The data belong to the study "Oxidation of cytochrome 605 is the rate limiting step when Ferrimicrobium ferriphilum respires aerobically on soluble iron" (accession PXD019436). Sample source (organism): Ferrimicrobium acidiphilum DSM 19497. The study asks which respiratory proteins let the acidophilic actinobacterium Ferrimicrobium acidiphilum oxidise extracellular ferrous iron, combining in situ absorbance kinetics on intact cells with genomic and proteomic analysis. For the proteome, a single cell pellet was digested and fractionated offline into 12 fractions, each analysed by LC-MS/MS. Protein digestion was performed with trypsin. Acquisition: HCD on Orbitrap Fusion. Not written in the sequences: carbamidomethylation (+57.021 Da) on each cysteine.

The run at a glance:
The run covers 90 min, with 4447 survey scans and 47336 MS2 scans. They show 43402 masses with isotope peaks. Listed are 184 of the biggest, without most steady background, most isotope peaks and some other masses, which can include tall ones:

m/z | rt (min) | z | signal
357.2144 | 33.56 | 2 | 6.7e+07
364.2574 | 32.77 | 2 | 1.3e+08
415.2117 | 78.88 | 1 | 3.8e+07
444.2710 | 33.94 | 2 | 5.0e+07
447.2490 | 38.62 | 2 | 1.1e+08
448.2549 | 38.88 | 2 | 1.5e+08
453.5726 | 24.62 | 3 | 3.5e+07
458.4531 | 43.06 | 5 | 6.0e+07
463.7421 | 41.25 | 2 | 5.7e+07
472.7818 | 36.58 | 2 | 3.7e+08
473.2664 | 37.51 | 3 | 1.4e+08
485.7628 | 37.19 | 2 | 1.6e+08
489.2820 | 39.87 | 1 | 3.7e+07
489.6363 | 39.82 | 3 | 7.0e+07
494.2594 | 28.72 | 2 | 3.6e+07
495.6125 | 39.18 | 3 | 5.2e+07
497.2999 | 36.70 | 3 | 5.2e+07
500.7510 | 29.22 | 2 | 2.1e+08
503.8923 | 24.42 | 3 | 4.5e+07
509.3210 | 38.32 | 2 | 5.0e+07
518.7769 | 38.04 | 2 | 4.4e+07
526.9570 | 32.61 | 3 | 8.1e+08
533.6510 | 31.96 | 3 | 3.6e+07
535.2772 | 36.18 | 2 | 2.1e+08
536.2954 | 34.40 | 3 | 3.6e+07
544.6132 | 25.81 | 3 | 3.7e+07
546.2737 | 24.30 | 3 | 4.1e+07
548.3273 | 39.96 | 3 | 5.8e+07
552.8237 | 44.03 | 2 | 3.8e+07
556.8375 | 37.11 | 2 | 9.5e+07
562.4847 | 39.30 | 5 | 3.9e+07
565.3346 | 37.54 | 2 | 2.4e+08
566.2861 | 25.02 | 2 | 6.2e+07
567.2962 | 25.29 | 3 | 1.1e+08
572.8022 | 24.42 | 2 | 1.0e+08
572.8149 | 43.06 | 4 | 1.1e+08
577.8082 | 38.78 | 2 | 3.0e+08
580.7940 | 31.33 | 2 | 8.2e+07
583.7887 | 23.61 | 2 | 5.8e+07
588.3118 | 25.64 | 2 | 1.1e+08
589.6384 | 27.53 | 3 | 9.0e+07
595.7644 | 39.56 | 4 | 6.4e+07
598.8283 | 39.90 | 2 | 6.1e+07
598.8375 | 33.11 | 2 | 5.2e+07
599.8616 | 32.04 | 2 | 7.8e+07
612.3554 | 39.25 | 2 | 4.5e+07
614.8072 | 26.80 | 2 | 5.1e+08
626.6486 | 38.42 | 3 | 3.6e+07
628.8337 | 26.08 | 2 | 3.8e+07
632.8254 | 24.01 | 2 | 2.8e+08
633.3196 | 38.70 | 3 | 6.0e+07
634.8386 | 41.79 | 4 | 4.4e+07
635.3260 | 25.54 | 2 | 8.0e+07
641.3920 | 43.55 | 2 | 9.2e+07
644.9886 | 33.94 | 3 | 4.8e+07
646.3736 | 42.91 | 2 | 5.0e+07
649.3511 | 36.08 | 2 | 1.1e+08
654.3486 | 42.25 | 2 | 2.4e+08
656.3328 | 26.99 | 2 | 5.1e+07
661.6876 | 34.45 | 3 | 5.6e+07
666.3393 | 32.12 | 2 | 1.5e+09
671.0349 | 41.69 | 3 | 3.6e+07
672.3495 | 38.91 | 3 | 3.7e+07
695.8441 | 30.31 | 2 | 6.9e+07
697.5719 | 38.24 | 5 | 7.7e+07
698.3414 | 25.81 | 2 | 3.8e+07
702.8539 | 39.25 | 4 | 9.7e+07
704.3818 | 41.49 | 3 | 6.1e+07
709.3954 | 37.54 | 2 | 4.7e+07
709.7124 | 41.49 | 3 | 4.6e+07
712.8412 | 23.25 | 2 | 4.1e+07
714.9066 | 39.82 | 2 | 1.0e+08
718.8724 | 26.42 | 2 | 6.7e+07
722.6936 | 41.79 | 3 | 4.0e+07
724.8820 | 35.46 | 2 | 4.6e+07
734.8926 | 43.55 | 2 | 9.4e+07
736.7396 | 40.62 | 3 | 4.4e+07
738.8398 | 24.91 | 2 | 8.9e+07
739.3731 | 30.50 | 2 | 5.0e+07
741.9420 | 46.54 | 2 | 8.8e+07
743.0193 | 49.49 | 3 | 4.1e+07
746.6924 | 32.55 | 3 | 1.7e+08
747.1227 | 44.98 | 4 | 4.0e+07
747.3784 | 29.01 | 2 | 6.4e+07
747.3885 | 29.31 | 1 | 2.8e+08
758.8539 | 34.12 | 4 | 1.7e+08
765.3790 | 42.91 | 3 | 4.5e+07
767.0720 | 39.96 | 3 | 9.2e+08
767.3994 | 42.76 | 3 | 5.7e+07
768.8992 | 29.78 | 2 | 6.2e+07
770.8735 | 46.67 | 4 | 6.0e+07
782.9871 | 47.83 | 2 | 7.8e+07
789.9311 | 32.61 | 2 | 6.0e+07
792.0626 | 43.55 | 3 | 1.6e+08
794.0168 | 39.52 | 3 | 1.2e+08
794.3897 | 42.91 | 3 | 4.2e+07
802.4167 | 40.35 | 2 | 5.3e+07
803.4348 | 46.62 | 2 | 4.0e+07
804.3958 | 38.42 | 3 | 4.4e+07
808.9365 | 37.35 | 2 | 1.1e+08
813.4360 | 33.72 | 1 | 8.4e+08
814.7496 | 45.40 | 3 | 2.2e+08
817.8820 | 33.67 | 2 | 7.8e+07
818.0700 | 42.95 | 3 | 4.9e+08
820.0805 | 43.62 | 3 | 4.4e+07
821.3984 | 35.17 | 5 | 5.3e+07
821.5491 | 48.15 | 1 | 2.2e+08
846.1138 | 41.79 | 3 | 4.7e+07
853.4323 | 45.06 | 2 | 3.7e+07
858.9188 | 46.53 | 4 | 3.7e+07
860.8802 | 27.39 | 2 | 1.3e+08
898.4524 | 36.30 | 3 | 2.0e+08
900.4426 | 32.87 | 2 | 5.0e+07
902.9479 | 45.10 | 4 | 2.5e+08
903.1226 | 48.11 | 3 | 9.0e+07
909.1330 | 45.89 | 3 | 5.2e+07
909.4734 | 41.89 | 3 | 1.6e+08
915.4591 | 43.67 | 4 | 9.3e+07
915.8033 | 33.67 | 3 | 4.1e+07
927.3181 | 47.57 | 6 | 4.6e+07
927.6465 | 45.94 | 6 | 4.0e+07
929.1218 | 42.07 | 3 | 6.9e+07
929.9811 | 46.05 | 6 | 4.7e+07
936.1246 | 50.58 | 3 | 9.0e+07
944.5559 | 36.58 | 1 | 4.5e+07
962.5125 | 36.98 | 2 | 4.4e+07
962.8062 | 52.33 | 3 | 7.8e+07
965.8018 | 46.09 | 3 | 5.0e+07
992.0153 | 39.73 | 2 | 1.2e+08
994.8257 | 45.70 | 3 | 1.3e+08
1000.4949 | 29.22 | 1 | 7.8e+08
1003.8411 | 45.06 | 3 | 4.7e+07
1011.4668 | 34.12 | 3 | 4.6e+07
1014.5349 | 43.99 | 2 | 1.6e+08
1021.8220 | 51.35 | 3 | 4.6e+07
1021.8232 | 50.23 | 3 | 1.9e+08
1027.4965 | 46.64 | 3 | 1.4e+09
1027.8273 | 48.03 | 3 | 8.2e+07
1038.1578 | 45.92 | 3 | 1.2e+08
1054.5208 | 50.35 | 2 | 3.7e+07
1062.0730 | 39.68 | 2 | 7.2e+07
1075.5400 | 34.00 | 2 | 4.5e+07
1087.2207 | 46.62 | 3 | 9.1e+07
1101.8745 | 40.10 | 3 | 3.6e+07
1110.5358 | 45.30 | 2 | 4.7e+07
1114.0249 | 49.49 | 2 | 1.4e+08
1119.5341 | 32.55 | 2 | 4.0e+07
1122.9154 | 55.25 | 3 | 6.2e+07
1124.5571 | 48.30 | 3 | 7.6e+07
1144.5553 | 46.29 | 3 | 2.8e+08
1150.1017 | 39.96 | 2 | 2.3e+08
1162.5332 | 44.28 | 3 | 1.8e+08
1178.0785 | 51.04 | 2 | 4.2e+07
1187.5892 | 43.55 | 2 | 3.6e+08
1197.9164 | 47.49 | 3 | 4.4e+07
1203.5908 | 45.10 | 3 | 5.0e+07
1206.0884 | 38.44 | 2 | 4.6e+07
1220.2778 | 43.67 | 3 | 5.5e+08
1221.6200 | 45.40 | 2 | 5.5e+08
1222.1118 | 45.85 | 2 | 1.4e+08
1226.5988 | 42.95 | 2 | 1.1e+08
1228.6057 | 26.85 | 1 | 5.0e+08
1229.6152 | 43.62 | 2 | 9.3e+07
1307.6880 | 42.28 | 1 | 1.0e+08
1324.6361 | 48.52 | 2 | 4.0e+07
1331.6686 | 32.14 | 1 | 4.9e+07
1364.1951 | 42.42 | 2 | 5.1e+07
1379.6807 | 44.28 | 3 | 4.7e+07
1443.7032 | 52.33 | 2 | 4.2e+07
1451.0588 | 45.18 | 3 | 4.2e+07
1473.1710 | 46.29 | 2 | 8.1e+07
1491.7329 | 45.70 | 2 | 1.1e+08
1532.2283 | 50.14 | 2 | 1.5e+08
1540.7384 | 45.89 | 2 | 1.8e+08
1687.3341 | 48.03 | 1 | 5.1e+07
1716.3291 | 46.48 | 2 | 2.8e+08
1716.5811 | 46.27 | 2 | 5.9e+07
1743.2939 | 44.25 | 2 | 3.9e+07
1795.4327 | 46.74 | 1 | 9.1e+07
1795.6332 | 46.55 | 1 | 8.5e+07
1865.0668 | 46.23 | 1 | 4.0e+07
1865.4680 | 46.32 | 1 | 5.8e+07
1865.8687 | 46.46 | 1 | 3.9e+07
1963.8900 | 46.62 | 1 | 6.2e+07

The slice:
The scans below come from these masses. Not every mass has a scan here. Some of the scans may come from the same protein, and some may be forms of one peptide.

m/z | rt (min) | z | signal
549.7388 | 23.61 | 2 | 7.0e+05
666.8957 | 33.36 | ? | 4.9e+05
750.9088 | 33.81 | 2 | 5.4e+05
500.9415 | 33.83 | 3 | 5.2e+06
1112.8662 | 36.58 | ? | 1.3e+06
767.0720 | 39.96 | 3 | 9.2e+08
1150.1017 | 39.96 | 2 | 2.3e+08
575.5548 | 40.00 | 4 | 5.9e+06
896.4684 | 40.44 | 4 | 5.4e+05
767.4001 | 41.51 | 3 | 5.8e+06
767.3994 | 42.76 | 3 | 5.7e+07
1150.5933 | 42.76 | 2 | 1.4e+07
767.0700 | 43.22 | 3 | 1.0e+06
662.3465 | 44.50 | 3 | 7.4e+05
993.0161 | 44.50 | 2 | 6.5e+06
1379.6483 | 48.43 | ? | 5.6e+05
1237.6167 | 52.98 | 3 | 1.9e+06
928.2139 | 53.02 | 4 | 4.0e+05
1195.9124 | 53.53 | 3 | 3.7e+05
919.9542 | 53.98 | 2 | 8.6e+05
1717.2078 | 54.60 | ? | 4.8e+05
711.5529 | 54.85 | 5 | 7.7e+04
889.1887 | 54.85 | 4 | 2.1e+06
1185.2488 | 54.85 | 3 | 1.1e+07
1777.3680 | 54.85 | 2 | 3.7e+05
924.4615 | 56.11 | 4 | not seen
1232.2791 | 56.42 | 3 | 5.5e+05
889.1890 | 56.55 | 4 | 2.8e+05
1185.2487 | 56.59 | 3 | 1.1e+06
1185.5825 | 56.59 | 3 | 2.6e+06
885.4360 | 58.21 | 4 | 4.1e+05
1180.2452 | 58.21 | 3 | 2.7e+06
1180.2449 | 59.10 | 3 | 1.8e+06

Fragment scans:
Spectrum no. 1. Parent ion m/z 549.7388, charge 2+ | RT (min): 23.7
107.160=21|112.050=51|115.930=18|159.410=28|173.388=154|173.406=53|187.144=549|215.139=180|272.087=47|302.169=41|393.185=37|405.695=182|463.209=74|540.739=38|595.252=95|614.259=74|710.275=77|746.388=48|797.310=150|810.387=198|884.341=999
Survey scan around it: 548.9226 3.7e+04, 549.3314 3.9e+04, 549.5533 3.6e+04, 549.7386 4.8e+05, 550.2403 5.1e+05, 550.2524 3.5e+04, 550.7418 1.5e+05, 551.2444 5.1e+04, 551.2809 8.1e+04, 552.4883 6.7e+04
Labelled peaks:
187.144 a2
215.139 b2
302.169 b3
393.185 y2
540.739 precursor-H2O++
595.252 y4
710.275 y5
797.310 y6
884.341 y7
Rank 1: TLSSDSDW(diox)R, highly likely
Source protein: Phage tail sheath protein (FEAC_28460, A0A0D8FR14)

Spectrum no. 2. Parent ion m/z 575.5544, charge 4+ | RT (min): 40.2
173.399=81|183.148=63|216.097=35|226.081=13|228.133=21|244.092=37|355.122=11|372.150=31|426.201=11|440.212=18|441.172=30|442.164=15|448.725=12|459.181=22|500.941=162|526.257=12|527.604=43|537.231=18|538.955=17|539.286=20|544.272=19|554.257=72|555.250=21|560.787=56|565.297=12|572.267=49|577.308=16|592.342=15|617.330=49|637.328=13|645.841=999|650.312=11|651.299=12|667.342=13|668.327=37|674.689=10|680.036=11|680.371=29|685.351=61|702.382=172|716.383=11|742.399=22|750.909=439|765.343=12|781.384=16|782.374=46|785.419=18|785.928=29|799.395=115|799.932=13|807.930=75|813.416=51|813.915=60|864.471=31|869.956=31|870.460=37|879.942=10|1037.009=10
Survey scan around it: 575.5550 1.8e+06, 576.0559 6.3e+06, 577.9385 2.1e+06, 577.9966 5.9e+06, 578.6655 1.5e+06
Labelled peaks:
216.097 a2
226.081 b2-H2O
228.133 LN internal
244.092 b2
355.122 b3-NH3
372.150 b3
441.172 b4-H2O
459.181 b4
500.941 y13+++
538.955 y14+++
539.286 y14+++ isotope
544.272 a5
554.257 b5-H2O
560.787 y9++
572.267 b5
577.308 y5
617.330 y10++
637.328 y11-NH3++
645.841 y11++
667.342 b6-H2O
668.327 b6-NH3
685.351 b6
702.382 y12++
716.383 y6-NH3
742.399 y13-NH3++
750.909 y13++
781.384 b7-H2O
782.374 b7-NH3
799.395 b7
807.930 y14++
864.471 y15++
Rank 1: NEQSLLNPIGINCIRPFGTR, almost certain
Source protein: Phage tail sheath protein (FEAC_28460, A0A0D8FR14)

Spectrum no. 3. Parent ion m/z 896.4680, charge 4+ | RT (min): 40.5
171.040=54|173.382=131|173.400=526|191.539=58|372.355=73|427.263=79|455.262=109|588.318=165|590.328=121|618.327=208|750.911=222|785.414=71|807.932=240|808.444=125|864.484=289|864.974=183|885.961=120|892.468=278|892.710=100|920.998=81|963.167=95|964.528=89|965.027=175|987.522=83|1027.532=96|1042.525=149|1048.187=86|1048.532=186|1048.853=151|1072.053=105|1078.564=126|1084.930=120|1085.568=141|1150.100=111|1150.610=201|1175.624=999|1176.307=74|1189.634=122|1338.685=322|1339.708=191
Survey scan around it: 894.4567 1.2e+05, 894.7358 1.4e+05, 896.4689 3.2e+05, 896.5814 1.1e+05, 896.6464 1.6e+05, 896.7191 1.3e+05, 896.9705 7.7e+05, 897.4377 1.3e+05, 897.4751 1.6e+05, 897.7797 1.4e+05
Labelled peaks:
750.911 y13++
807.932 y14++
864.484 y15++
920.998 y16++
964.528 y17++
965.027 y17++ isotope
1084.930 y28+++
1150.610 y20++
1175.624 b21++
Rank 1: GCLDIERPITKNEQ(deam)SLLNPIGINCIRPFGTR, less likely / GCLDIERPITKN(deam)EQSLLNPIGINCIRPFGTR, less likely / GCLDIERPITKNEQSLLN(deam)PIGINCIRPFGTR, less likely
Positional isomers that this scan does not fully resolve.
Source protein: Phage tail sheath protein (FEAC_28460, A0A0D8FR14), if the peptide is right

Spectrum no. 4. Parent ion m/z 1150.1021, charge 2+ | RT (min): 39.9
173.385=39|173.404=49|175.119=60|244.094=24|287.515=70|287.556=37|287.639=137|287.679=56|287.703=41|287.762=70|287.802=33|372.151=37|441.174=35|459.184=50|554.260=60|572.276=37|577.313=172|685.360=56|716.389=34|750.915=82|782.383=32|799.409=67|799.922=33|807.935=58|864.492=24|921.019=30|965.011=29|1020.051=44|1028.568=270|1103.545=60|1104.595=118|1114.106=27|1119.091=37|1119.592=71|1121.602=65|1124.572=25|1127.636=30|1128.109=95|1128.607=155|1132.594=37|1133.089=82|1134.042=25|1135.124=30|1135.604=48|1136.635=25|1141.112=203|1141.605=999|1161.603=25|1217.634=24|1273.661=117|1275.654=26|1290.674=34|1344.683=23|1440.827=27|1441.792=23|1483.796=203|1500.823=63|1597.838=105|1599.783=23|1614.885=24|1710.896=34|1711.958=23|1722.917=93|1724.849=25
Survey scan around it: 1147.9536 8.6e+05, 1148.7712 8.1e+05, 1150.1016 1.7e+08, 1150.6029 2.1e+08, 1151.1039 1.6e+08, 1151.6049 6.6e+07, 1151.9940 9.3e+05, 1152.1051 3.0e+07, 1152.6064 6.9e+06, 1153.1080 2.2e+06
Same neutral mass as scan 2, at another charge and at about the same time. Recurring here: that scan's b3, b4, b5, b6, b7, y5, y13++ and y14++.
Labelled peaks:
175.119 y1
244.094 b2
372.151 b3
441.174 b4-H2O
459.184 b4
554.260 b5-H2O
572.276 b5
577.313 y5
685.360 b6
716.389 y6-NH3
750.915 y13++
782.383 b7-NH3
799.409 b7
807.935 y14++
864.492 y15++
921.019 y16++
1020.051 y18-NH3++
1028.568 y18++
1103.545 y9-NH3
1141.112 precursor-H2O++
1141.605 precursor-NH3++
1273.661 y11-NH3
1275.654 b12-H2O
1290.674 y11
1483.796 y13-NH3
1500.823 y13
1597.838 y14-NH3
1614.885 y14
1710.896 y15-NH3
1722.917 b15
Rank 1: NEQSLLNPIGINCIRPFGTR, highly likely
Source protein: Phage tail sheath protein (FEAC_28460, A0A0D8FR14)

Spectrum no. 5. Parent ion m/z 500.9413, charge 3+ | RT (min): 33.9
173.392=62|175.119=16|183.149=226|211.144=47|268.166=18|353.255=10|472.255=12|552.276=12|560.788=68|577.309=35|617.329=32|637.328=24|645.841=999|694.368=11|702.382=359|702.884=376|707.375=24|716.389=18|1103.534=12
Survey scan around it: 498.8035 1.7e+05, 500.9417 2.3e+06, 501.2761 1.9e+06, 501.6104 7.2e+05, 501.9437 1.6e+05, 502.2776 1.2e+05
Compared with scan 2, this peptide measures about 798.39 Da lighter. The peaks in common include that scan's y5, y9++, y10++, y11++ and y12++.
Labelled peaks:
175.119 y1
183.149 a2
211.144 b2
268.166 b3
552.276 y9-NH3++
560.788 y9++
577.309 y5
617.329 y10++
637.328 y11-NH3++
645.841 y11++
702.382 y12++
702.884 y12++ isotope
716.389 y6-NH3
1103.534 y9-NH3
Rank 1: PIGINCIRPFGTR, almost certain
Source protein: Phage tail sheath protein (FEAC_28460, A0A0D8FR14)

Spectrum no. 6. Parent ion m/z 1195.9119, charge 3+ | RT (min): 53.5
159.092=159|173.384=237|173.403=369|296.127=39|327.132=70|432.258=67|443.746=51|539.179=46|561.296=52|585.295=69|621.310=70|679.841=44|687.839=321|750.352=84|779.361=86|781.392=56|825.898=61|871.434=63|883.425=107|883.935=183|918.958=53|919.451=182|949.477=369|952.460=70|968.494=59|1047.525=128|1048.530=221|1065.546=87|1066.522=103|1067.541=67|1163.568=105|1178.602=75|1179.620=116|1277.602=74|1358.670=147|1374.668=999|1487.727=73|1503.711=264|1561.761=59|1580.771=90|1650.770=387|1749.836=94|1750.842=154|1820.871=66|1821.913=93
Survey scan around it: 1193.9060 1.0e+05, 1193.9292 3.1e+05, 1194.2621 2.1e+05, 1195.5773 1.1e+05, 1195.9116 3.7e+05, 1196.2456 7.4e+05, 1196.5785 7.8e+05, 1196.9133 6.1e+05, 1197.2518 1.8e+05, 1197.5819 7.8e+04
Labelled peaks:
159.092 W immonium
327.132 PND internal
432.258 y4
561.296 y5
621.310 b5
687.839 y12++
750.352 b6
779.361 y6
825.898 y14++
949.477 y8
952.460 b8
1047.525 b9-H2O
1048.530 y9
1065.546 b9
1163.568 y10
1178.602 b10
1277.602 y11
1374.668 y12
1503.711 y13
1561.761 b14-H2O
1650.770 y14
1749.836 y15
1750.842 y15 isotope
1820.871 y16
Rank 1: LFNM(ox)VETTILDGTQWAVFEPNDVGLW(diox)EGVTR, highly likely
Source protein: Phage tail sheath protein (FEAC_28460, A0A0D8FR14)

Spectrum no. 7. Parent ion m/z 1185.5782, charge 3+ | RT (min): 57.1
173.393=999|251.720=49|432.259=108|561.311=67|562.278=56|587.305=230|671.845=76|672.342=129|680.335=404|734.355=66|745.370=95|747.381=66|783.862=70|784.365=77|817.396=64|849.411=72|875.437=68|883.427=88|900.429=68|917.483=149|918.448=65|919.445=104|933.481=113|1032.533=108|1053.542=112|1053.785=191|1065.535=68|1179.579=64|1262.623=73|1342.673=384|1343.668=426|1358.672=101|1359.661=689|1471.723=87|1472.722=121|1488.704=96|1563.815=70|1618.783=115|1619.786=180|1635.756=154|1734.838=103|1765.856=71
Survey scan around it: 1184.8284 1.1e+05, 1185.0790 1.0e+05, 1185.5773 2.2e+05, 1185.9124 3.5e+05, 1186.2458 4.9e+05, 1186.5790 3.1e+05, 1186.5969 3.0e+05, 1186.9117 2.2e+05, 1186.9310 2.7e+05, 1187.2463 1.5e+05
Against scan 6, the neutral mass is about 31.00 Da lighter. Shared peaks include that scan's y4. Shifted by that mass, divided by the ion's charge: that scan's y12 to 1343.668, y12++ to 672.342, y13 to 1472.722, y14 to 1619.786.
Labelled peaks:
432.259 y4
561.311 y5
587.305 b5-H2O
672.342 y12++
734.355 b6
747.381 y6
817.396 b7-H2O
917.483 y8
918.448 b8-H2O
919.445 b8-NH3
1032.533 b9-NH3
1179.579 precursor-H2O+++
1343.668 y12
1472.722 y13
1619.786 y14
1765.856 b15
Rank 1: LFNMVETTILDGTQW(ox)AVFEPN(deam)DVGLWEGVTR, more likely than not / LFNMVETTILDGTQWAVFEP(ox)N(deam)DVGLWEGVTR, less likely
Positional isomers that this scan does not fully resolve.
Source protein: Phage tail sheath protein (FEAC_28460, A0A0D8FR14)

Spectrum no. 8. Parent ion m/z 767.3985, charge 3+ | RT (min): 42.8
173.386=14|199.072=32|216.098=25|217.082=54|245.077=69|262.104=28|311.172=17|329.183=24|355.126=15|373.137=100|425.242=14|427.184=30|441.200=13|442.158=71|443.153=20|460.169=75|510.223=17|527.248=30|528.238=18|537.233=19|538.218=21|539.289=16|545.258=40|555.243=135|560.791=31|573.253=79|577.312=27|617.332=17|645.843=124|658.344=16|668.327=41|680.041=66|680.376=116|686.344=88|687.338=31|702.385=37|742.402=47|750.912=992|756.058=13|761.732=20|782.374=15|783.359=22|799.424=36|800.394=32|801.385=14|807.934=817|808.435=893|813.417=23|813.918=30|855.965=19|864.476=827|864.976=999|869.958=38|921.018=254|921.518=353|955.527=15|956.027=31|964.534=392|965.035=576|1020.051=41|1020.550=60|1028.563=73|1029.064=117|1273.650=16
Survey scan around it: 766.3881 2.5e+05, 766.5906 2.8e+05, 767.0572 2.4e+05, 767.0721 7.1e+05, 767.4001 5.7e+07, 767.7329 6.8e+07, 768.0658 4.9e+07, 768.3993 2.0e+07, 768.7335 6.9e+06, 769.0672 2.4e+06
Against scan 4, this peptide measures about 0.98 Da heavier. The peaks in common include that scan's y5, y13++, y14++, y15++, y16++ and y18++. Moved by the same mass: that scan's b2 to 245.077, b3 to 373.137, b4 to 460.169, b5 to 573.253, b6 to 686.344.
Labelled peaks:
216.098 QS internal
217.082 a2
245.077 b2
311.172 QSL-H2O internal
329.183 QSL internal
355.126 b3-H2O
373.137 b3
442.158 b4-H2O
460.169 b4
545.258 a5
555.243 b5-H2O
560.791 y9++
573.253 b5
577.312 y5
617.332 y10++
645.843 y11++
658.344 a6
668.327 b6-H2O
686.344 b6
702.385 y12++
742.402 y13-NH3++
750.912 y13++
761.732 precursor-NH3+++
782.374 b7-H2O
783.359 b7-NH3
799.424 y14-NH3++
807.934 y14++
808.435 y14++ isotope
855.965 y15-NH3++
864.476 y15++
864.976 y15++ isotope
921.018 y16++
921.518 y16++ isotope
955.527 y17-H2O++
956.027 y17-NH3++
964.534 y17++
965.035 y17++ isotope
1020.051 y18-NH3++
1020.550 y18-NH3++ isotope
1028.563 y18++
1029.064 y18++ isotope
1273.650 y11-NH3
Rank 1: N(deam)EQSLLNPIGINCIRPFGTR, almost certain
Source protein: Phage tail sheath protein (FEAC_28460, A0A0D8FR14)

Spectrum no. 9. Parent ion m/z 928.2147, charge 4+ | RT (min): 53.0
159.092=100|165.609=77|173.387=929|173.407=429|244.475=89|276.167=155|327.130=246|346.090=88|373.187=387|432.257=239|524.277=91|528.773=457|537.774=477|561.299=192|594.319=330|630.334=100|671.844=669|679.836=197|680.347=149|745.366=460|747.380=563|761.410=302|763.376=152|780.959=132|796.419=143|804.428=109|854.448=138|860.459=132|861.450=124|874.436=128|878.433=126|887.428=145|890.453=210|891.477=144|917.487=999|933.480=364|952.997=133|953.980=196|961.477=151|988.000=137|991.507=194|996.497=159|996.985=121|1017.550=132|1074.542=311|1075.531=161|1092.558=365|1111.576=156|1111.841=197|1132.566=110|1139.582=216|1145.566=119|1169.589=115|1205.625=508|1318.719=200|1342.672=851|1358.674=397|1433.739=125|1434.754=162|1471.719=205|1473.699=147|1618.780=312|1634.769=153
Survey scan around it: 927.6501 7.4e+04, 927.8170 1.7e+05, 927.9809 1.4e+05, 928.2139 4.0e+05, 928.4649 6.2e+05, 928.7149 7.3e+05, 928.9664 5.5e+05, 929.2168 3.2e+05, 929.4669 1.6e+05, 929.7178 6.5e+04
Labelled peaks:
159.092 W immonium
276.167 y2
327.130 PND internal
373.187 W(ox)AV internal
432.257 y4
537.774 b9-H2O++
561.299 y5
594.319 b10-H2O++
671.844 y12++
747.380 y6
761.410 b6
796.419 b14++
860.459 y7
890.453 b7
917.487 y8
961.477 b16++
988.000 b17-H2O++
991.507 b8
996.985 b17++
1074.542 b9-H2O
1075.531 b9-NH3
1092.558 b9
1205.625 b10
1318.719 b11
1342.672 y12
1433.739 b12
1434.754 b12 isotope
1471.719 y13
1473.699 b26-NH3++
1618.780 y14
Rank 1: RLFNMVETTILDGTQW(ox)AVFEPNDVGLWEGVTR, almost certain
Source protein: Phage tail sheath protein (FEAC_28460, A0A0D8FR14)

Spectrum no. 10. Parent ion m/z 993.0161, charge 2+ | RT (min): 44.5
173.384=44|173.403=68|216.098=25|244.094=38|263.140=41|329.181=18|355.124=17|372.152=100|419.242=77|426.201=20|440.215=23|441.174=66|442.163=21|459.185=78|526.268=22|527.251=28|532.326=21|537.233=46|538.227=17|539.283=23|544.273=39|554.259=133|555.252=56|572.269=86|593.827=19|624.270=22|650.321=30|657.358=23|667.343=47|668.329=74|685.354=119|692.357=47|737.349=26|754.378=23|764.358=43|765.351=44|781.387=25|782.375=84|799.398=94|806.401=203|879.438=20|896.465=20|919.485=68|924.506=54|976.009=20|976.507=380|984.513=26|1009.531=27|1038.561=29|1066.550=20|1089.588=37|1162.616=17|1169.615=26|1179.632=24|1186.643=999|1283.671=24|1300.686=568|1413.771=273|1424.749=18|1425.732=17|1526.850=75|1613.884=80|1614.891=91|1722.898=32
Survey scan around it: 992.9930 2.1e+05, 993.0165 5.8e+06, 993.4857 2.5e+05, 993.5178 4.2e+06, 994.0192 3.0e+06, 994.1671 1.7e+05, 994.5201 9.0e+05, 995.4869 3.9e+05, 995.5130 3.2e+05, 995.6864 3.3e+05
Compared with scan 2, this peptide measures about 314.17 Da lighter. Shared peaks include that scan's b2, b3, b4, b5, b6 and b7. Shifted by that mass, divided by the ion's charge: that scan's y5 to 263.140 (y2 here), y13++ to 593.827 (y10++ here).
Labelled peaks:
216.098 a2
244.094 b2
263.140 y2
329.181 QSL internal
355.124 b3-NH3
372.152 b3
419.242 y3
441.174 b4-H2O
442.163 b4-NH3
459.185 b4
532.326 y4
544.273 a5
554.259 b5-H2O
572.269 b5
593.827 y10++
657.358 a6
667.343 b6-H2O
668.329 b6-NH3
685.354 b6
692.357 y5
781.387 b7-H2O
782.375 b7-NH3
799.398 b7
806.401 y6
919.485 y7
976.507 y8
984.513 precursor-NH3++
1009.531 b9
1038.561 a10
1066.550 b10
1089.588 y9
1162.616 b11-NH3
1169.615 y10-NH3
1179.632 b11
1186.643 y10
1283.671 y11-NH3
1300.686 y11
1413.771 y12
1526.850 y13
1613.884 y14
1614.891 y14 isotope
1722.898 b15
Rank 1: NEQSLLNPIGINCIRPF, almost certain
Source protein: Phage tail sheath protein (FEAC_28460, A0A0D8FR14)

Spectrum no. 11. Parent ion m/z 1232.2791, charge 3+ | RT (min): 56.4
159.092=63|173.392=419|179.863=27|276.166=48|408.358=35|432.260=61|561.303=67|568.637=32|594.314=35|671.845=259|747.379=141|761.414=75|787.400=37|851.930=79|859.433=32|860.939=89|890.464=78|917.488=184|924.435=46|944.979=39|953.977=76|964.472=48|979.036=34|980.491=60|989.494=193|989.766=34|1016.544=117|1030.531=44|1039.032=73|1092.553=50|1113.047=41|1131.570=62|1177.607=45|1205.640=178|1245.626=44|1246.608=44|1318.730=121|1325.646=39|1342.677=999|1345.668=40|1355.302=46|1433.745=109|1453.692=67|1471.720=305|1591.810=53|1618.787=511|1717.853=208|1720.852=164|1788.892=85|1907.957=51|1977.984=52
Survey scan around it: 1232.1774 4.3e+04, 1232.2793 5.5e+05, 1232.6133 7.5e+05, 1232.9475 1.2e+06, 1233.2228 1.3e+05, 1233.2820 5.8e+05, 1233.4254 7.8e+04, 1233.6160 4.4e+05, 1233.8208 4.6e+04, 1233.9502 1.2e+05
Against scan 9, the neutral mass is about 15.01 Da lighter. Shared peaks include scan 9's y4, y5, y6, y8, y12, y12++, y13 and y14. Moved by the same mass, divided by the ion's charge: that scan's b16++ to 953.977, b17++ to 989.494.
Labelled peaks:
159.092 W immonium
276.166 y2
432.260 y4
561.303 y5
594.314 b10-H2O++
671.845 y12++
747.379 y6
761.414 b6
787.400 b14-H2O++
851.930 b15-H2O++
859.433 y15++
860.939 b15++
890.464 b7
917.488 y8
944.979 b16-H2O++
953.977 b16++
980.491 b17-H2O++
989.494 b17++
1016.544 y9
1030.531 b18-NH3++
1039.032 b18++
1092.553 b9
1131.570 y10
1205.640 b10
1245.626 y11
1318.730 b11
1325.646 y12-NH3
1342.677 y12
1433.745 b12
1453.692 y13-H2O
1471.720 y13
1591.810 b14
1618.787 y14
1717.853 y15
1720.852 b15
1788.892 y16
1977.984 b17
Rank 1: RLFNMVETTILDGTQ(deam)WAVFEPNDVGLWEGVTR, almost certain
Source protein: Phage tail sheath protein (FEAC_28460, A0A0D8FR14)

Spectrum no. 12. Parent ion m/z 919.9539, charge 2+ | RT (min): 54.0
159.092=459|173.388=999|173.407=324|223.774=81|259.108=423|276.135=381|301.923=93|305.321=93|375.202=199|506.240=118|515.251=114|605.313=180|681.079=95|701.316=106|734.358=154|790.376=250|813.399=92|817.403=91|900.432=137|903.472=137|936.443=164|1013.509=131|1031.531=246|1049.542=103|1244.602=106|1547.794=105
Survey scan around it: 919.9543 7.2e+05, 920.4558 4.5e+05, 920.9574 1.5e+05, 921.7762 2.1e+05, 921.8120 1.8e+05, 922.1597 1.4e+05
Labelled peaks:
159.092 W immonium
276.135 y2
375.202 b3
506.240 b4
605.313 b5
734.358 b6
790.376 y7
817.403 b7-H2O
903.472 y8
936.443 b8
1031.531 b9-H2O
1049.542 b9
Rank 1: LFNMVETTILDGTQWA, highly likely
Source protein: Phage tail sheath protein (FEAC_28460, A0A0D8FR14)

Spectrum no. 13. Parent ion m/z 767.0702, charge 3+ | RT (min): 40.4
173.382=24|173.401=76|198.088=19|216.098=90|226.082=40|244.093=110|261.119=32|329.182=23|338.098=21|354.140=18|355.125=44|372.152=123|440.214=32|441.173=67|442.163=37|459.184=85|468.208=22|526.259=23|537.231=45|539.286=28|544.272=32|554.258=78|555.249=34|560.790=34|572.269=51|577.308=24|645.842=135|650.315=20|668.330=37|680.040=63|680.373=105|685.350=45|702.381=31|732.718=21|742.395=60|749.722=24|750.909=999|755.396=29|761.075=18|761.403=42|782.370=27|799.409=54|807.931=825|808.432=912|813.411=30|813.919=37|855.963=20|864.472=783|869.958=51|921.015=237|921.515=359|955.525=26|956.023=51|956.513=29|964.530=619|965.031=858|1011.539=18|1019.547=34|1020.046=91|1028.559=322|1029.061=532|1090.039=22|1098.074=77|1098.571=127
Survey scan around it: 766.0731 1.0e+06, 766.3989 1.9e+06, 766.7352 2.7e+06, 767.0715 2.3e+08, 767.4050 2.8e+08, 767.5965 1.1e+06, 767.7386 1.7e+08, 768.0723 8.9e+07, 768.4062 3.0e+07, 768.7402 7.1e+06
Same neutral mass as scan 2, at another charge and at about the same time. The peaks in common include that scan's b6, y5, y9++, y11++, y12++, y13++, y14++ and y15++.
Labelled peaks:
216.098 a2
226.082 b2-H2O
244.093 b2
329.182 QSL internal
354.140 b3-H2O
355.125 b3-NH3
372.152 b3
441.173 b4-H2O
459.184 b4
544.272 a5
554.258 b5-H2O
560.790 y9++
572.269 b5
577.308 y5
645.842 y11++
668.330 b6-NH3
685.350 b6
702.381 y12++
742.395 y13-NH3++
750.909 y13++
761.075 precursor-H2O+++
761.403 precursor-NH3+++
782.370 b7-NH3
807.931 y14++
808.432 y14++ isotope
855.963 y15-NH3++
864.472 y15++
921.015 y16++
921.515 y16++ isotope
955.525 y17-H2O++
956.023 y17-NH3++
964.530 y17++
965.031 y17++ isotope
1019.547 y18-H2O++
1020.046 y18-NH3++
1028.559 y18++
1029.061 y18++ isotope
Rank 1: NEQSLLNPIGINCIRPFGTR, almost certain
Source protein: Phage tail sheath protein (FEAC_28460, A0A0D8FR14)

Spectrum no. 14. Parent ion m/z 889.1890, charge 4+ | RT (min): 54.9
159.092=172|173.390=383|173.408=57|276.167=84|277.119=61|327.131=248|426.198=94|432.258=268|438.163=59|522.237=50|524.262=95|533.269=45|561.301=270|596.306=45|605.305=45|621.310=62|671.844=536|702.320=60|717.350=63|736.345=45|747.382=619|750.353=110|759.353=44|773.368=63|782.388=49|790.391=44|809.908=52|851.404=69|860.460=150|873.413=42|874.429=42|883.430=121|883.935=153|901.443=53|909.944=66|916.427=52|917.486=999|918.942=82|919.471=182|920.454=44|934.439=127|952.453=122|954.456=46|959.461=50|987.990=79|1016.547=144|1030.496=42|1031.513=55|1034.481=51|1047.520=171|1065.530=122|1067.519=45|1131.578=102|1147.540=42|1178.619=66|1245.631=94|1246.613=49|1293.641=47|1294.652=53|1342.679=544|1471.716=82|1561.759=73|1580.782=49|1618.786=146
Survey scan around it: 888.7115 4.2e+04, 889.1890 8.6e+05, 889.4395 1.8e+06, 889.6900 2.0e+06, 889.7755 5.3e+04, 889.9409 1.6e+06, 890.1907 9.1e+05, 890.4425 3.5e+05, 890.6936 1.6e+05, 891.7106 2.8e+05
Relative to scan 6, the neutral mass is about 31.99 Da lighter. Shared peaks include that scan's b5, b6, b8, b9, b10, y4 and y5. Moved by the same mass: that scan's y6 to 747.382, y8 to 917.486, y9 to 1016.547, y10 to 1131.578, y11 to 1245.631.
Labelled peaks:
159.092 W immonium
276.167 y2
277.119 FE internal
327.131 PND internal
426.198 PNDV internal
432.258 y4
522.237 b4
561.301 y5
596.306 PNDVGL internal
621.310 b5
671.844 y12++
747.382 y6
750.353 b6
809.908 y14++
851.404 b7
860.460 y7
917.486 y8
934.439 b8-H2O
952.453 b8
987.990 y17++
1016.547 y9
1047.520 b9-H2O
1065.530 b9
1131.578 y10
1178.619 b10
1245.631 y11
1293.641 b11
1294.652 b11 isotope
1342.679 y12
1471.716 y13
1561.759 b14-H2O
1618.786 y14
Rank 1: LFNM(ox)VETTILDGTQWAVFEPNDVGLWEGVTR, almost certain
Source protein: Phage tail sheath protein (FEAC_28460, A0A0D8FR14)

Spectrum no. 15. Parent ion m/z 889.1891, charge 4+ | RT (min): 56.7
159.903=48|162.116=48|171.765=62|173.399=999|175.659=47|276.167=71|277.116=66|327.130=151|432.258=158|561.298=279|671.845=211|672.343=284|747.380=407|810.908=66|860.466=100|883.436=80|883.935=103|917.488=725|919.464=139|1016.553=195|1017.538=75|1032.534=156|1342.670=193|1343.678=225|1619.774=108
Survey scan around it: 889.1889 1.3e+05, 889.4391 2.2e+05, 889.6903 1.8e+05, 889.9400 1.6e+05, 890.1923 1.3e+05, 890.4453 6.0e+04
Same precursor as scan 14, but 2 min later. Shared peaks include scan 14's y4, y5, y6, y7, y8, y9, y12 and y12++.
Labelled peaks:
276.167 y2
327.130 PND internal
432.258 y4
561.298 y5
671.845 y12++
672.343 y12++ isotope
747.380 y6
860.466 y7
917.488 y8
1016.553 y9
1342.670 y12
1343.678 y24-NH3++
Rank 1: LFNM(ox)VETTILDGTQWAVFEPNDVGLWEGVTR, highly likely
Source protein: Phage tail sheath protein (FEAC_28460, A0A0D8FR14)

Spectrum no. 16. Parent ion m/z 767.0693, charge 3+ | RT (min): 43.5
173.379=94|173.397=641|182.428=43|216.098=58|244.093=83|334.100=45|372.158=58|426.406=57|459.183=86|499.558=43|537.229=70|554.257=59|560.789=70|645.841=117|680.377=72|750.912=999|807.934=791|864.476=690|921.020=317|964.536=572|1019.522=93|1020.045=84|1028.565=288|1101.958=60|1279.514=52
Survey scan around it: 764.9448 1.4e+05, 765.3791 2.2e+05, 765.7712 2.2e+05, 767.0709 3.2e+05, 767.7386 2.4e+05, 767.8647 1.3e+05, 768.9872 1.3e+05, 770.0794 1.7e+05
Same neutral mass as scan 2, in a different charge state, but 3 min later. The peaks in common include that scan's b2, b3, b4, y9++, y11++, y13++, y14++ and y15++.
Labelled peaks:
216.098 a2
244.093 b2
372.158 b3
459.183 b4
554.257 b5-H2O
560.789 y9++
645.841 y11++
750.912 y13++
807.934 y14++
864.476 y15++
921.020 y16++
964.536 y17++
1020.045 y18-NH3++
1028.565 y18++
Rank 1: NEQSLLNPIGINCIRPFGTR, highly likely
Source protein: Phage tail sheath protein (FEAC_28460, A0A0D8FR14)

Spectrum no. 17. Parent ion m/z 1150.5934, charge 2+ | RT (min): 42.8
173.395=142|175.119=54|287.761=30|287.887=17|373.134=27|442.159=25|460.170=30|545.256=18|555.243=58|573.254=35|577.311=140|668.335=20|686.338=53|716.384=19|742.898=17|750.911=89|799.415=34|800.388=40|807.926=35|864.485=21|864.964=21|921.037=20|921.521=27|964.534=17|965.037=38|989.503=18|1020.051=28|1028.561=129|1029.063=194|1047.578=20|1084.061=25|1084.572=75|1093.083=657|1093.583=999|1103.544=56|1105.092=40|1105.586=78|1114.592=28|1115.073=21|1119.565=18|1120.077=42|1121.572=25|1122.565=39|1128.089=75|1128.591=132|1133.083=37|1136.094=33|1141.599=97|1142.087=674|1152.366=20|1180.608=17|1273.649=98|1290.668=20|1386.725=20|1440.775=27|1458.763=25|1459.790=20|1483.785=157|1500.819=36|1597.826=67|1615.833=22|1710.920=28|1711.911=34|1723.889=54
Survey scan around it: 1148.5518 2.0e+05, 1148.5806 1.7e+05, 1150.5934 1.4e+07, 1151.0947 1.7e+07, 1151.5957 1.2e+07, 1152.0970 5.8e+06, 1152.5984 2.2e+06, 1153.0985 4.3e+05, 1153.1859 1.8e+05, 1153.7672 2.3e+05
Same neutral mass as scan 8, in a different charge state and at about the same time. Recurring here: scan 8's b5, b6, y5, y13++, y14++, y15++, y17++ and y18++.
Labelled peaks:
175.119 y1
373.134 b3
442.159 b4-H2O
460.170 b4
545.256 a5
555.243 b5-H2O
573.254 b5
577.311 y5
668.335 b6-H2O
686.338 b6
716.384 y6-NH3
750.911 y13++
799.415 y14-NH3++
800.388 b7
807.926 y14++
864.485 y15++
964.534 y17++
965.037 y17++ isotope
989.503 y8-NH3
1020.051 y18-NH3++
1028.561 y18++
1029.063 y18++ isotope
1084.572 y19-NH3++
1093.083 y19++
1093.583 y19++ isotope
1103.544 y9-NH3
1141.599 precursor-H2O++
1142.087 precursor-NH3++
1273.649 y11-NH3
1290.668 y11
1386.725 y12-NH3
1483.785 y13-NH3
1500.819 y13
1597.826 y14-NH3
1710.920 y15-NH3
1711.911 y15-NH3 isotope
1723.889 b15
Rank 1: N(deam)EQSLLNPIGINCIRPFGTR, highly likely
Source protein: Phage tail sheath protein (FEAC_28460, A0A0D8FR14)

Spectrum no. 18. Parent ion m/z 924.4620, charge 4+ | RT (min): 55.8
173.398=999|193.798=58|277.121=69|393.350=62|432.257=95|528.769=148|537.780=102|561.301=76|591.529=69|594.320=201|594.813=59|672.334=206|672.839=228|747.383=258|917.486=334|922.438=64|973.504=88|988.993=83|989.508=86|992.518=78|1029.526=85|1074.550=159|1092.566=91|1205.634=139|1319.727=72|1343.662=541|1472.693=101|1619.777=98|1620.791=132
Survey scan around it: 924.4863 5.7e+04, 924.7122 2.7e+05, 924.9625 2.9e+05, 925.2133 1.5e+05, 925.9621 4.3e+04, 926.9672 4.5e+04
The same neutral mass as scan 11, in a different charge state. A modification may sit on another residue here, which would move the fragments between the two sites. Shared peaks include scan 11's b9, b10, y4, y5, y6 and y8.
Labelled peaks:
277.121 FE internal
432.257 y4
537.780 b9-H2O++
561.301 y5
594.320 b10-H2O++
594.813 b10-NH3++
672.334 y12++
672.839 y12++ isotope
747.383 y6
917.486 y8
973.504 b8-H2O
988.993 b17++
1029.526 b18-H2O++
1074.550 b9-H2O
1092.566 b9
1205.634 b10
1343.662 y12
1472.693 y13
1619.777 y14
1620.791 y14 isotope
Rank 1: RLFNMVETTILDGTQWAVFEPN(deam)DVGLWEGVTR, highly likely
Source protein: Phage tail sheath protein (FEAC_28460, A0A0D8FR14)

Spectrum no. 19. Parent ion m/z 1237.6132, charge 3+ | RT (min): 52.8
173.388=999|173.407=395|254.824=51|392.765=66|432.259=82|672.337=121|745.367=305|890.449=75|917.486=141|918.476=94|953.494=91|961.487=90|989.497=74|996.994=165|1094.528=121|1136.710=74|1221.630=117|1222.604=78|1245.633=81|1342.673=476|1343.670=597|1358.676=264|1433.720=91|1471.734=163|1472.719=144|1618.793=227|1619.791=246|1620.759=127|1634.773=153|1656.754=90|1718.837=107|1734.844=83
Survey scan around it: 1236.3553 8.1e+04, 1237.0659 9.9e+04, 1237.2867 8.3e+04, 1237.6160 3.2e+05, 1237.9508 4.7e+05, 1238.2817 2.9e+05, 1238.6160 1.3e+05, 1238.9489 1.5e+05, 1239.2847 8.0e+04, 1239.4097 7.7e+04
Against scan 9, this peptide measures about 0.99 Da heavier. The peaks in common include that scan's b16++, b17++, y4 and y8. Moved by the same mass, divided by the ion's charge: scan 9's y12 to 1343.670, y12++ to 672.337, y13 to 1472.719, y14 to 1619.791.
Labelled peaks:
432.259 y4
672.337 y12++
745.367 b13-NH3++
917.486 y8
961.487 b16++
989.497 b8-H2O
996.994 b17++
1094.528 y19-NH3++
1221.630 b10
1343.670 y12
1472.719 y13
1619.791 y14
1718.837 y15
Rank 1: RLFNM(ox)VETTILDGTQWAVFEPN(deam)DVGLWEGVTR, about even / RLFNM(ox)VETTILDGTQWAVFEPNDVGLWEGVTR as its M+1 isotope, less likely
The extra dalton could be deamidation or an isotope peak.
Source protein: Phage tail sheath protein (FEAC_28460, A0A0D8FR14), if the peptide is right

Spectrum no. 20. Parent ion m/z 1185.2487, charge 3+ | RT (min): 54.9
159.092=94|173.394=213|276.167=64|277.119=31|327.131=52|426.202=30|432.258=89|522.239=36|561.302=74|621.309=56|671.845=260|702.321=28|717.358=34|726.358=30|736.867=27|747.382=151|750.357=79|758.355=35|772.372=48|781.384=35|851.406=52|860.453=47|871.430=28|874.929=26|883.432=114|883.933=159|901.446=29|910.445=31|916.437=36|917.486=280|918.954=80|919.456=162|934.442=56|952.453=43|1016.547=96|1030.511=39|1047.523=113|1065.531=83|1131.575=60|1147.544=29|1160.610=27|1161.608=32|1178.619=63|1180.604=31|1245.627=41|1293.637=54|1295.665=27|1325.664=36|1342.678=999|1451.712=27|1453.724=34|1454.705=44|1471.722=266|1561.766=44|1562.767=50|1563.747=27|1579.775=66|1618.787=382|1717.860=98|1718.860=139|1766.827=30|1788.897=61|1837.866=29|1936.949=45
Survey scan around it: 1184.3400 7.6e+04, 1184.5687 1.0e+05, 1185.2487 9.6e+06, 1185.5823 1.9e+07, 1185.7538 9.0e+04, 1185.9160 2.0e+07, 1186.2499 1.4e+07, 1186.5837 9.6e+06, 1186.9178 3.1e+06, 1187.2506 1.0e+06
Same neutral mass as scan 14, in a different charge state and at about the same time. Shared peaks include that scan's y8, y9, y10, y11, y12, y12++, y13 and y14.
Labelled peaks:
159.092 W immonium
276.167 y2
277.119 FE internal
327.131 PND internal
426.202 PNDV internal
432.258 y4
522.239 b4
561.302 y5
621.309 b5
671.845 y12++
747.382 y6
750.357 b6
851.406 b7
860.453 y7
917.486 y8
934.442 b8-H2O
952.453 b8
1016.547 y9
1047.523 b9-H2O
1065.531 b9
1131.575 y10
1160.610 b10-H2O
1161.608 b10-H2O isotope
1178.619 b10
1245.627 y11
1293.637 b11
1325.664 y12-NH3
1342.678 y12
1451.712 b13
1453.724 y13-H2O
1454.705 y13-NH3
1471.722 y13
1561.766 b14-H2O
1562.767 b14-H2O isotope
1579.775 b14
1618.787 y14
1717.860 y15
1718.860 y15 isotope
1788.897 y16
Rank 1: LFNM(ox)VETTILDGTQWAVFEPNDVGLWEGVTR, almost certain
Source protein: Phage tail sheath protein (FEAC_28460, A0A0D8FR14)

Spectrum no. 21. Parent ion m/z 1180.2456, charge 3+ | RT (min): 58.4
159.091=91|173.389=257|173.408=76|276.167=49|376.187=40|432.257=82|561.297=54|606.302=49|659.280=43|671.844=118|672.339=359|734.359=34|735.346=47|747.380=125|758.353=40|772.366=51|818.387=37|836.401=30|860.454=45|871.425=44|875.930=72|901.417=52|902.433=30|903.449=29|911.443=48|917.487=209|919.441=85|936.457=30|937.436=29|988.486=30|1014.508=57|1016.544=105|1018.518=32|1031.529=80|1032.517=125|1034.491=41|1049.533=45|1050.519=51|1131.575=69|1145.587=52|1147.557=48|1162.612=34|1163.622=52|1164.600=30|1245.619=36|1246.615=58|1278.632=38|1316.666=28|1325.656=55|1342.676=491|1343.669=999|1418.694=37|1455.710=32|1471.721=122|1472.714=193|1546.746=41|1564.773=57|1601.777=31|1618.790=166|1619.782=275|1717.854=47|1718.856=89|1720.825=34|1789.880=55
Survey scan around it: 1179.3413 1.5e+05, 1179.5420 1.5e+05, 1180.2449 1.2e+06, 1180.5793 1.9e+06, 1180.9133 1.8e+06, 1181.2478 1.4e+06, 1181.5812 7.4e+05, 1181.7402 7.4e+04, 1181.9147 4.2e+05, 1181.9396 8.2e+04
Against scan 11, this peptide measures about 156.10 Da lighter. The peaks in common include scan 11's y9, y10, y11, y12, y12++, y13, y14 and y15. Moved by the same mass: scan 11's b15 to 1564.773 (b14 here).
Labelled peaks:
159.091 W immonium
276.167 y2
376.187 b3
432.257 y4
561.297 y5
606.302 b5
671.844 y12++
735.346 b6
747.380 y6
818.387 b7-H2O
860.454 y7
917.487 y8
937.436 b8
1016.544 y9
1032.517 b9-H2O
1050.519 b9
1131.575 y10
1145.587 b10-H2O
1245.619 y11
1278.632 b11
1325.656 y12-NH3
1342.676 y12
1343.669 y24-NH3++
1418.694 b13-H2O
1471.721 y13
1472.714 y13 isotope
1546.746 b14-H2O
1564.773 b14
1601.777 y14-NH3
1618.790 y14
1619.782 y14 isotope
1717.854 y15
1718.856 y15 isotope
Rank 1: LFN(deam)MVETTILDGTQWAVFEPNDVGLWEGVTR, highly likely
Source protein: Phage tail sheath protein (FEAC_28460, A0A0D8FR14)

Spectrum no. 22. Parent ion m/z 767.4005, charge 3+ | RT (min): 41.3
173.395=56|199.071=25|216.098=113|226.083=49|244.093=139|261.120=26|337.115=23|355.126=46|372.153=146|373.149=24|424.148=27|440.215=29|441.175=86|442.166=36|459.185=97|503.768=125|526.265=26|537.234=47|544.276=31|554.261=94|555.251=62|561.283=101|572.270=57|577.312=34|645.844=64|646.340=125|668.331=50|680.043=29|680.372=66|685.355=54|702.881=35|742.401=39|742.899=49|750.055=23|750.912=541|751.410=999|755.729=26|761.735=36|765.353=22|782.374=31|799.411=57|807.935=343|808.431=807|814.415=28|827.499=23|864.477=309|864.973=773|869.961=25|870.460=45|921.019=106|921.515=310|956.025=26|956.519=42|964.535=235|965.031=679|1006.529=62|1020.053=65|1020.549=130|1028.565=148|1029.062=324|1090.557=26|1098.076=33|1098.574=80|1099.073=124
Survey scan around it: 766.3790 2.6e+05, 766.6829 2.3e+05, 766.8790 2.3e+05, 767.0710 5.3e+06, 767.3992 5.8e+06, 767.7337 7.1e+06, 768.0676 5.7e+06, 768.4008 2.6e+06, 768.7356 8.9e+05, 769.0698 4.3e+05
Relative to scan 4, this peptide measures about 0.99 Da heavier. Shared peaks include that scan's b2, b3, b4, b5, b6 and y5. Shifted by that mass, divided by the ion's charge: that scan's y13++ to 751.410, y14++ to 808.431, y15++ to 864.973, y16++ to 921.515, y18++ to 1029.062.
Labelled peaks:
216.098 a2
226.083 b2-H2O
244.093 b2
355.126 b3-NH3
372.153 b3
441.175 b4-H2O
442.166 b4-NH3
459.185 b4
503.768 y8++
544.276 a5
554.261 b5-H2O
555.251 b5-NH3
561.283 y9++
572.270 b5
577.312 y5
646.340 y11++
668.331 b6-NH3
685.355 b6
702.881 y12++
742.401 y13-H2O++
742.899 y13-NH3++
751.410 y13++
761.735 precursor-NH3+++
782.374 b7-NH3
799.411 y14-H2O++
808.431 y14++
864.973 y15++
921.515 y16++
956.025 y17-H2O++
956.519 y17-NH3++
965.031 y17++
1006.529 y8
1020.053 y18-H2O++
1020.549 y18-NH3++
1029.062 y18++
Rank 1: NEQSLLNPIGIN(deam)CIRPFGTR, almost certain
Source protein: Phage tail sheath protein (FEAC_28460, A0A0D8FR14)

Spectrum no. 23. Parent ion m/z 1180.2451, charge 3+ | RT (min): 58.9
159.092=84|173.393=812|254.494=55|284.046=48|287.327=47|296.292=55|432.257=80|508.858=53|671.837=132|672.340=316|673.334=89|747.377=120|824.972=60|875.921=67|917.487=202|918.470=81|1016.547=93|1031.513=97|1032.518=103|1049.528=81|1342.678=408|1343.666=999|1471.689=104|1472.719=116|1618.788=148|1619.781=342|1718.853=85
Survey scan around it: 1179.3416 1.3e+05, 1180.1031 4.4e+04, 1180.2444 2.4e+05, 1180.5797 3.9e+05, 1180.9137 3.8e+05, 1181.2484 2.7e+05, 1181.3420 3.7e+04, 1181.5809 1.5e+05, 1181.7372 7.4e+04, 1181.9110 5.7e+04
The same precursor as scan 21 and at about the same time. A modification may sit on another residue here, which would move the fragments between the two sites. The peaks in common include scan 21's y4, y6, y8 and y9.
Labelled peaks:
159.092 W immonium
432.257 y4
672.340 y12++
747.377 y6
917.487 y8
1016.547 y9
1031.513 b9-H2O
1032.518 b9-NH3
1049.528 b9
1343.666 y12
1472.719 y13
1619.781 y14
1718.853 y15
Rank 1: LFNMVETTILDGTQWAVFEPN(deam)DVGLWEGVTR, more likely than not / LFNMVETTILDGTQ(deam)WAVFEPNDVGLWEGVTR, less likely
Positional isomers that this scan does not fully resolve.
Source protein: Phage tail sheath protein (FEAC_28460, A0A0D8FR14), if the peptide is right

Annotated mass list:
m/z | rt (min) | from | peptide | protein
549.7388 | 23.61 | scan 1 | TLSSDSDW(diox)R | Phage tail sheath protein (A0A0D8FR14)
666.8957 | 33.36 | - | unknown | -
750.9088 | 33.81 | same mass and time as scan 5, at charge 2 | PIGINCIRPFGTR | Phage tail sheath protein (A0A0D8FR14)
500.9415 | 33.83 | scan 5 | PIGINCIRPFGTR | Phage tail sheath protein (A0A0D8FR14)
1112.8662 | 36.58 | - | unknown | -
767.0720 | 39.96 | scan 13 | NEQSLLNPIGINCIRPFGTR | Phage tail sheath protein (A0A0D8FR14)
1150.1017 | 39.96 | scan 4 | NEQSLLNPIGINCIRPFGTR | Phage tail sheath protein (A0A0D8FR14)
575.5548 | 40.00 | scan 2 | NEQSLLNPIGINCIRPFGTR | Phage tail sheath protein (A0A0D8FR14)
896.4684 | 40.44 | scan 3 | GCLDIERPITKNEQ(deam)SLLNPIGINCIRPFGTR (only a guess) | Phage tail sheath protein (A0A0D8FR14), if the peptide is right
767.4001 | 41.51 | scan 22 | NEQSLLNPIGIN(deam)CIRPFGTR | Phage tail sheath protein (A0A0D8FR14)
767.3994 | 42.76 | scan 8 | N(deam)EQSLLNPIGINCIRPFGTR | Phage tail sheath protein (A0A0D8FR14)
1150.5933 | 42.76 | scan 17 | N(deam)EQSLLNPIGINCIRPFGTR | Phage tail sheath protein (A0A0D8FR14)
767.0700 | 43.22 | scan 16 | NEQSLLNPIGINCIRPFGTR | Phage tail sheath protein (A0A0D8FR14)
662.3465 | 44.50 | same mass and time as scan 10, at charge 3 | NEQSLLNPIGINCIRPF | Phage tail sheath protein (A0A0D8FR14)
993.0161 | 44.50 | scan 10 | NEQSLLNPIGINCIRPF | Phage tail sheath protein (A0A0D8FR14)
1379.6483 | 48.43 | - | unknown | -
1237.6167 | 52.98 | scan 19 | RLFNM(ox)VETTILDGTQWAVFEPN(deam)DVGLWEGVTR (uncertain) | Phage tail sheath protein (A0A0D8FR14), if the peptide is right
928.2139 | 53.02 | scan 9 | RLFNMVETTILDGTQW(ox)AVFEPNDVGLWEGVTR | Phage tail sheath protein (A0A0D8FR14)
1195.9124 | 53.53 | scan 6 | LFNM(ox)VETTILDGTQWAVFEPNDVGLW(diox)EGVTR | Phage tail sheath protein (A0A0D8FR14)
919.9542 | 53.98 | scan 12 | LFNMVETTILDGTQWA | Phage tail sheath protein (A0A0D8FR14)
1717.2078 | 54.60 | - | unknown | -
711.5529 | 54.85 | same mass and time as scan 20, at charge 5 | LFNM(ox)VETTILDGTQWAVFEPNDVGLWEGVTR | Phage tail sheath protein (A0A0D8FR14)
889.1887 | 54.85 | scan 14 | LFNM(ox)VETTILDGTQWAVFEPNDVGLWEGVTR | Phage tail sheath protein (A0A0D8FR14)
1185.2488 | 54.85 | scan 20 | LFNM(ox)VETTILDGTQWAVFEPNDVGLWEGVTR | Phage tail sheath protein (A0A0D8FR14)
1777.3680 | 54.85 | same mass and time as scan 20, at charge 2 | LFNM(ox)VETTILDGTQWAVFEPNDVGLWEGVTR | Phage tail sheath protein (A0A0D8FR14)
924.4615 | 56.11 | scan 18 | RLFNMVETTILDGTQWAVFEPN(deam)DVGLWEGVTR | Phage tail sheath protein (A0A0D8FR14)
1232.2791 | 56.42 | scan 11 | RLFNMVETTILDGTQ(deam)WAVFEPNDVGLWEGVTR | Phage tail sheath protein (A0A0D8FR14)
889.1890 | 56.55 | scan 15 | LFNM(ox)VETTILDGTQWAVFEPNDVGLWEGVTR | Phage tail sheath protein (A0A0D8FR14)
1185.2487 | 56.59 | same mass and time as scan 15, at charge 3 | LFNM(ox)VETTILDGTQWAVFEPNDVGLWEGVTR | Phage tail sheath protein (A0A0D8FR14)
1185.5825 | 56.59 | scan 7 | LFNMVETTILDGTQW(ox)AVFEPN(deam)DVGLWEGVTR (site uncertain) | Phage tail sheath protein (A0A0D8FR14)
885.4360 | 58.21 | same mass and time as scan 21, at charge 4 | LFN(deam)MVETTILDGTQWAVFEPNDVGLWEGVTR | Phage tail sheath protein (A0A0D8FR14)
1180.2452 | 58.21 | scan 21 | LFN(deam)MVETTILDGTQWAVFEPNDVGLWEGVTR | Phage tail sheath protein (A0A0D8FR14)
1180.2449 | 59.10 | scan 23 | LFNMVETTILDGTQWAVFEPN(deam)DVGLWEGVTR (uncertain) | Phage tail sheath protein (A0A0D8FR14), if the peptide is right

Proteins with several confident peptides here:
- Scans 1, 2, 4, 5, 6, 7, 8, 9, 10, 11, 12, 13, 14, 15, 16, 17, 18, 20, 21 and 22: 7 peptides of Phage tail sheath protein (FEAC_28460, A0A0D8FR14). These scans cover residues 378-397, 406-414 and 420-451 of its 521 residues. Scans 3, 19 and 23 may belong here too.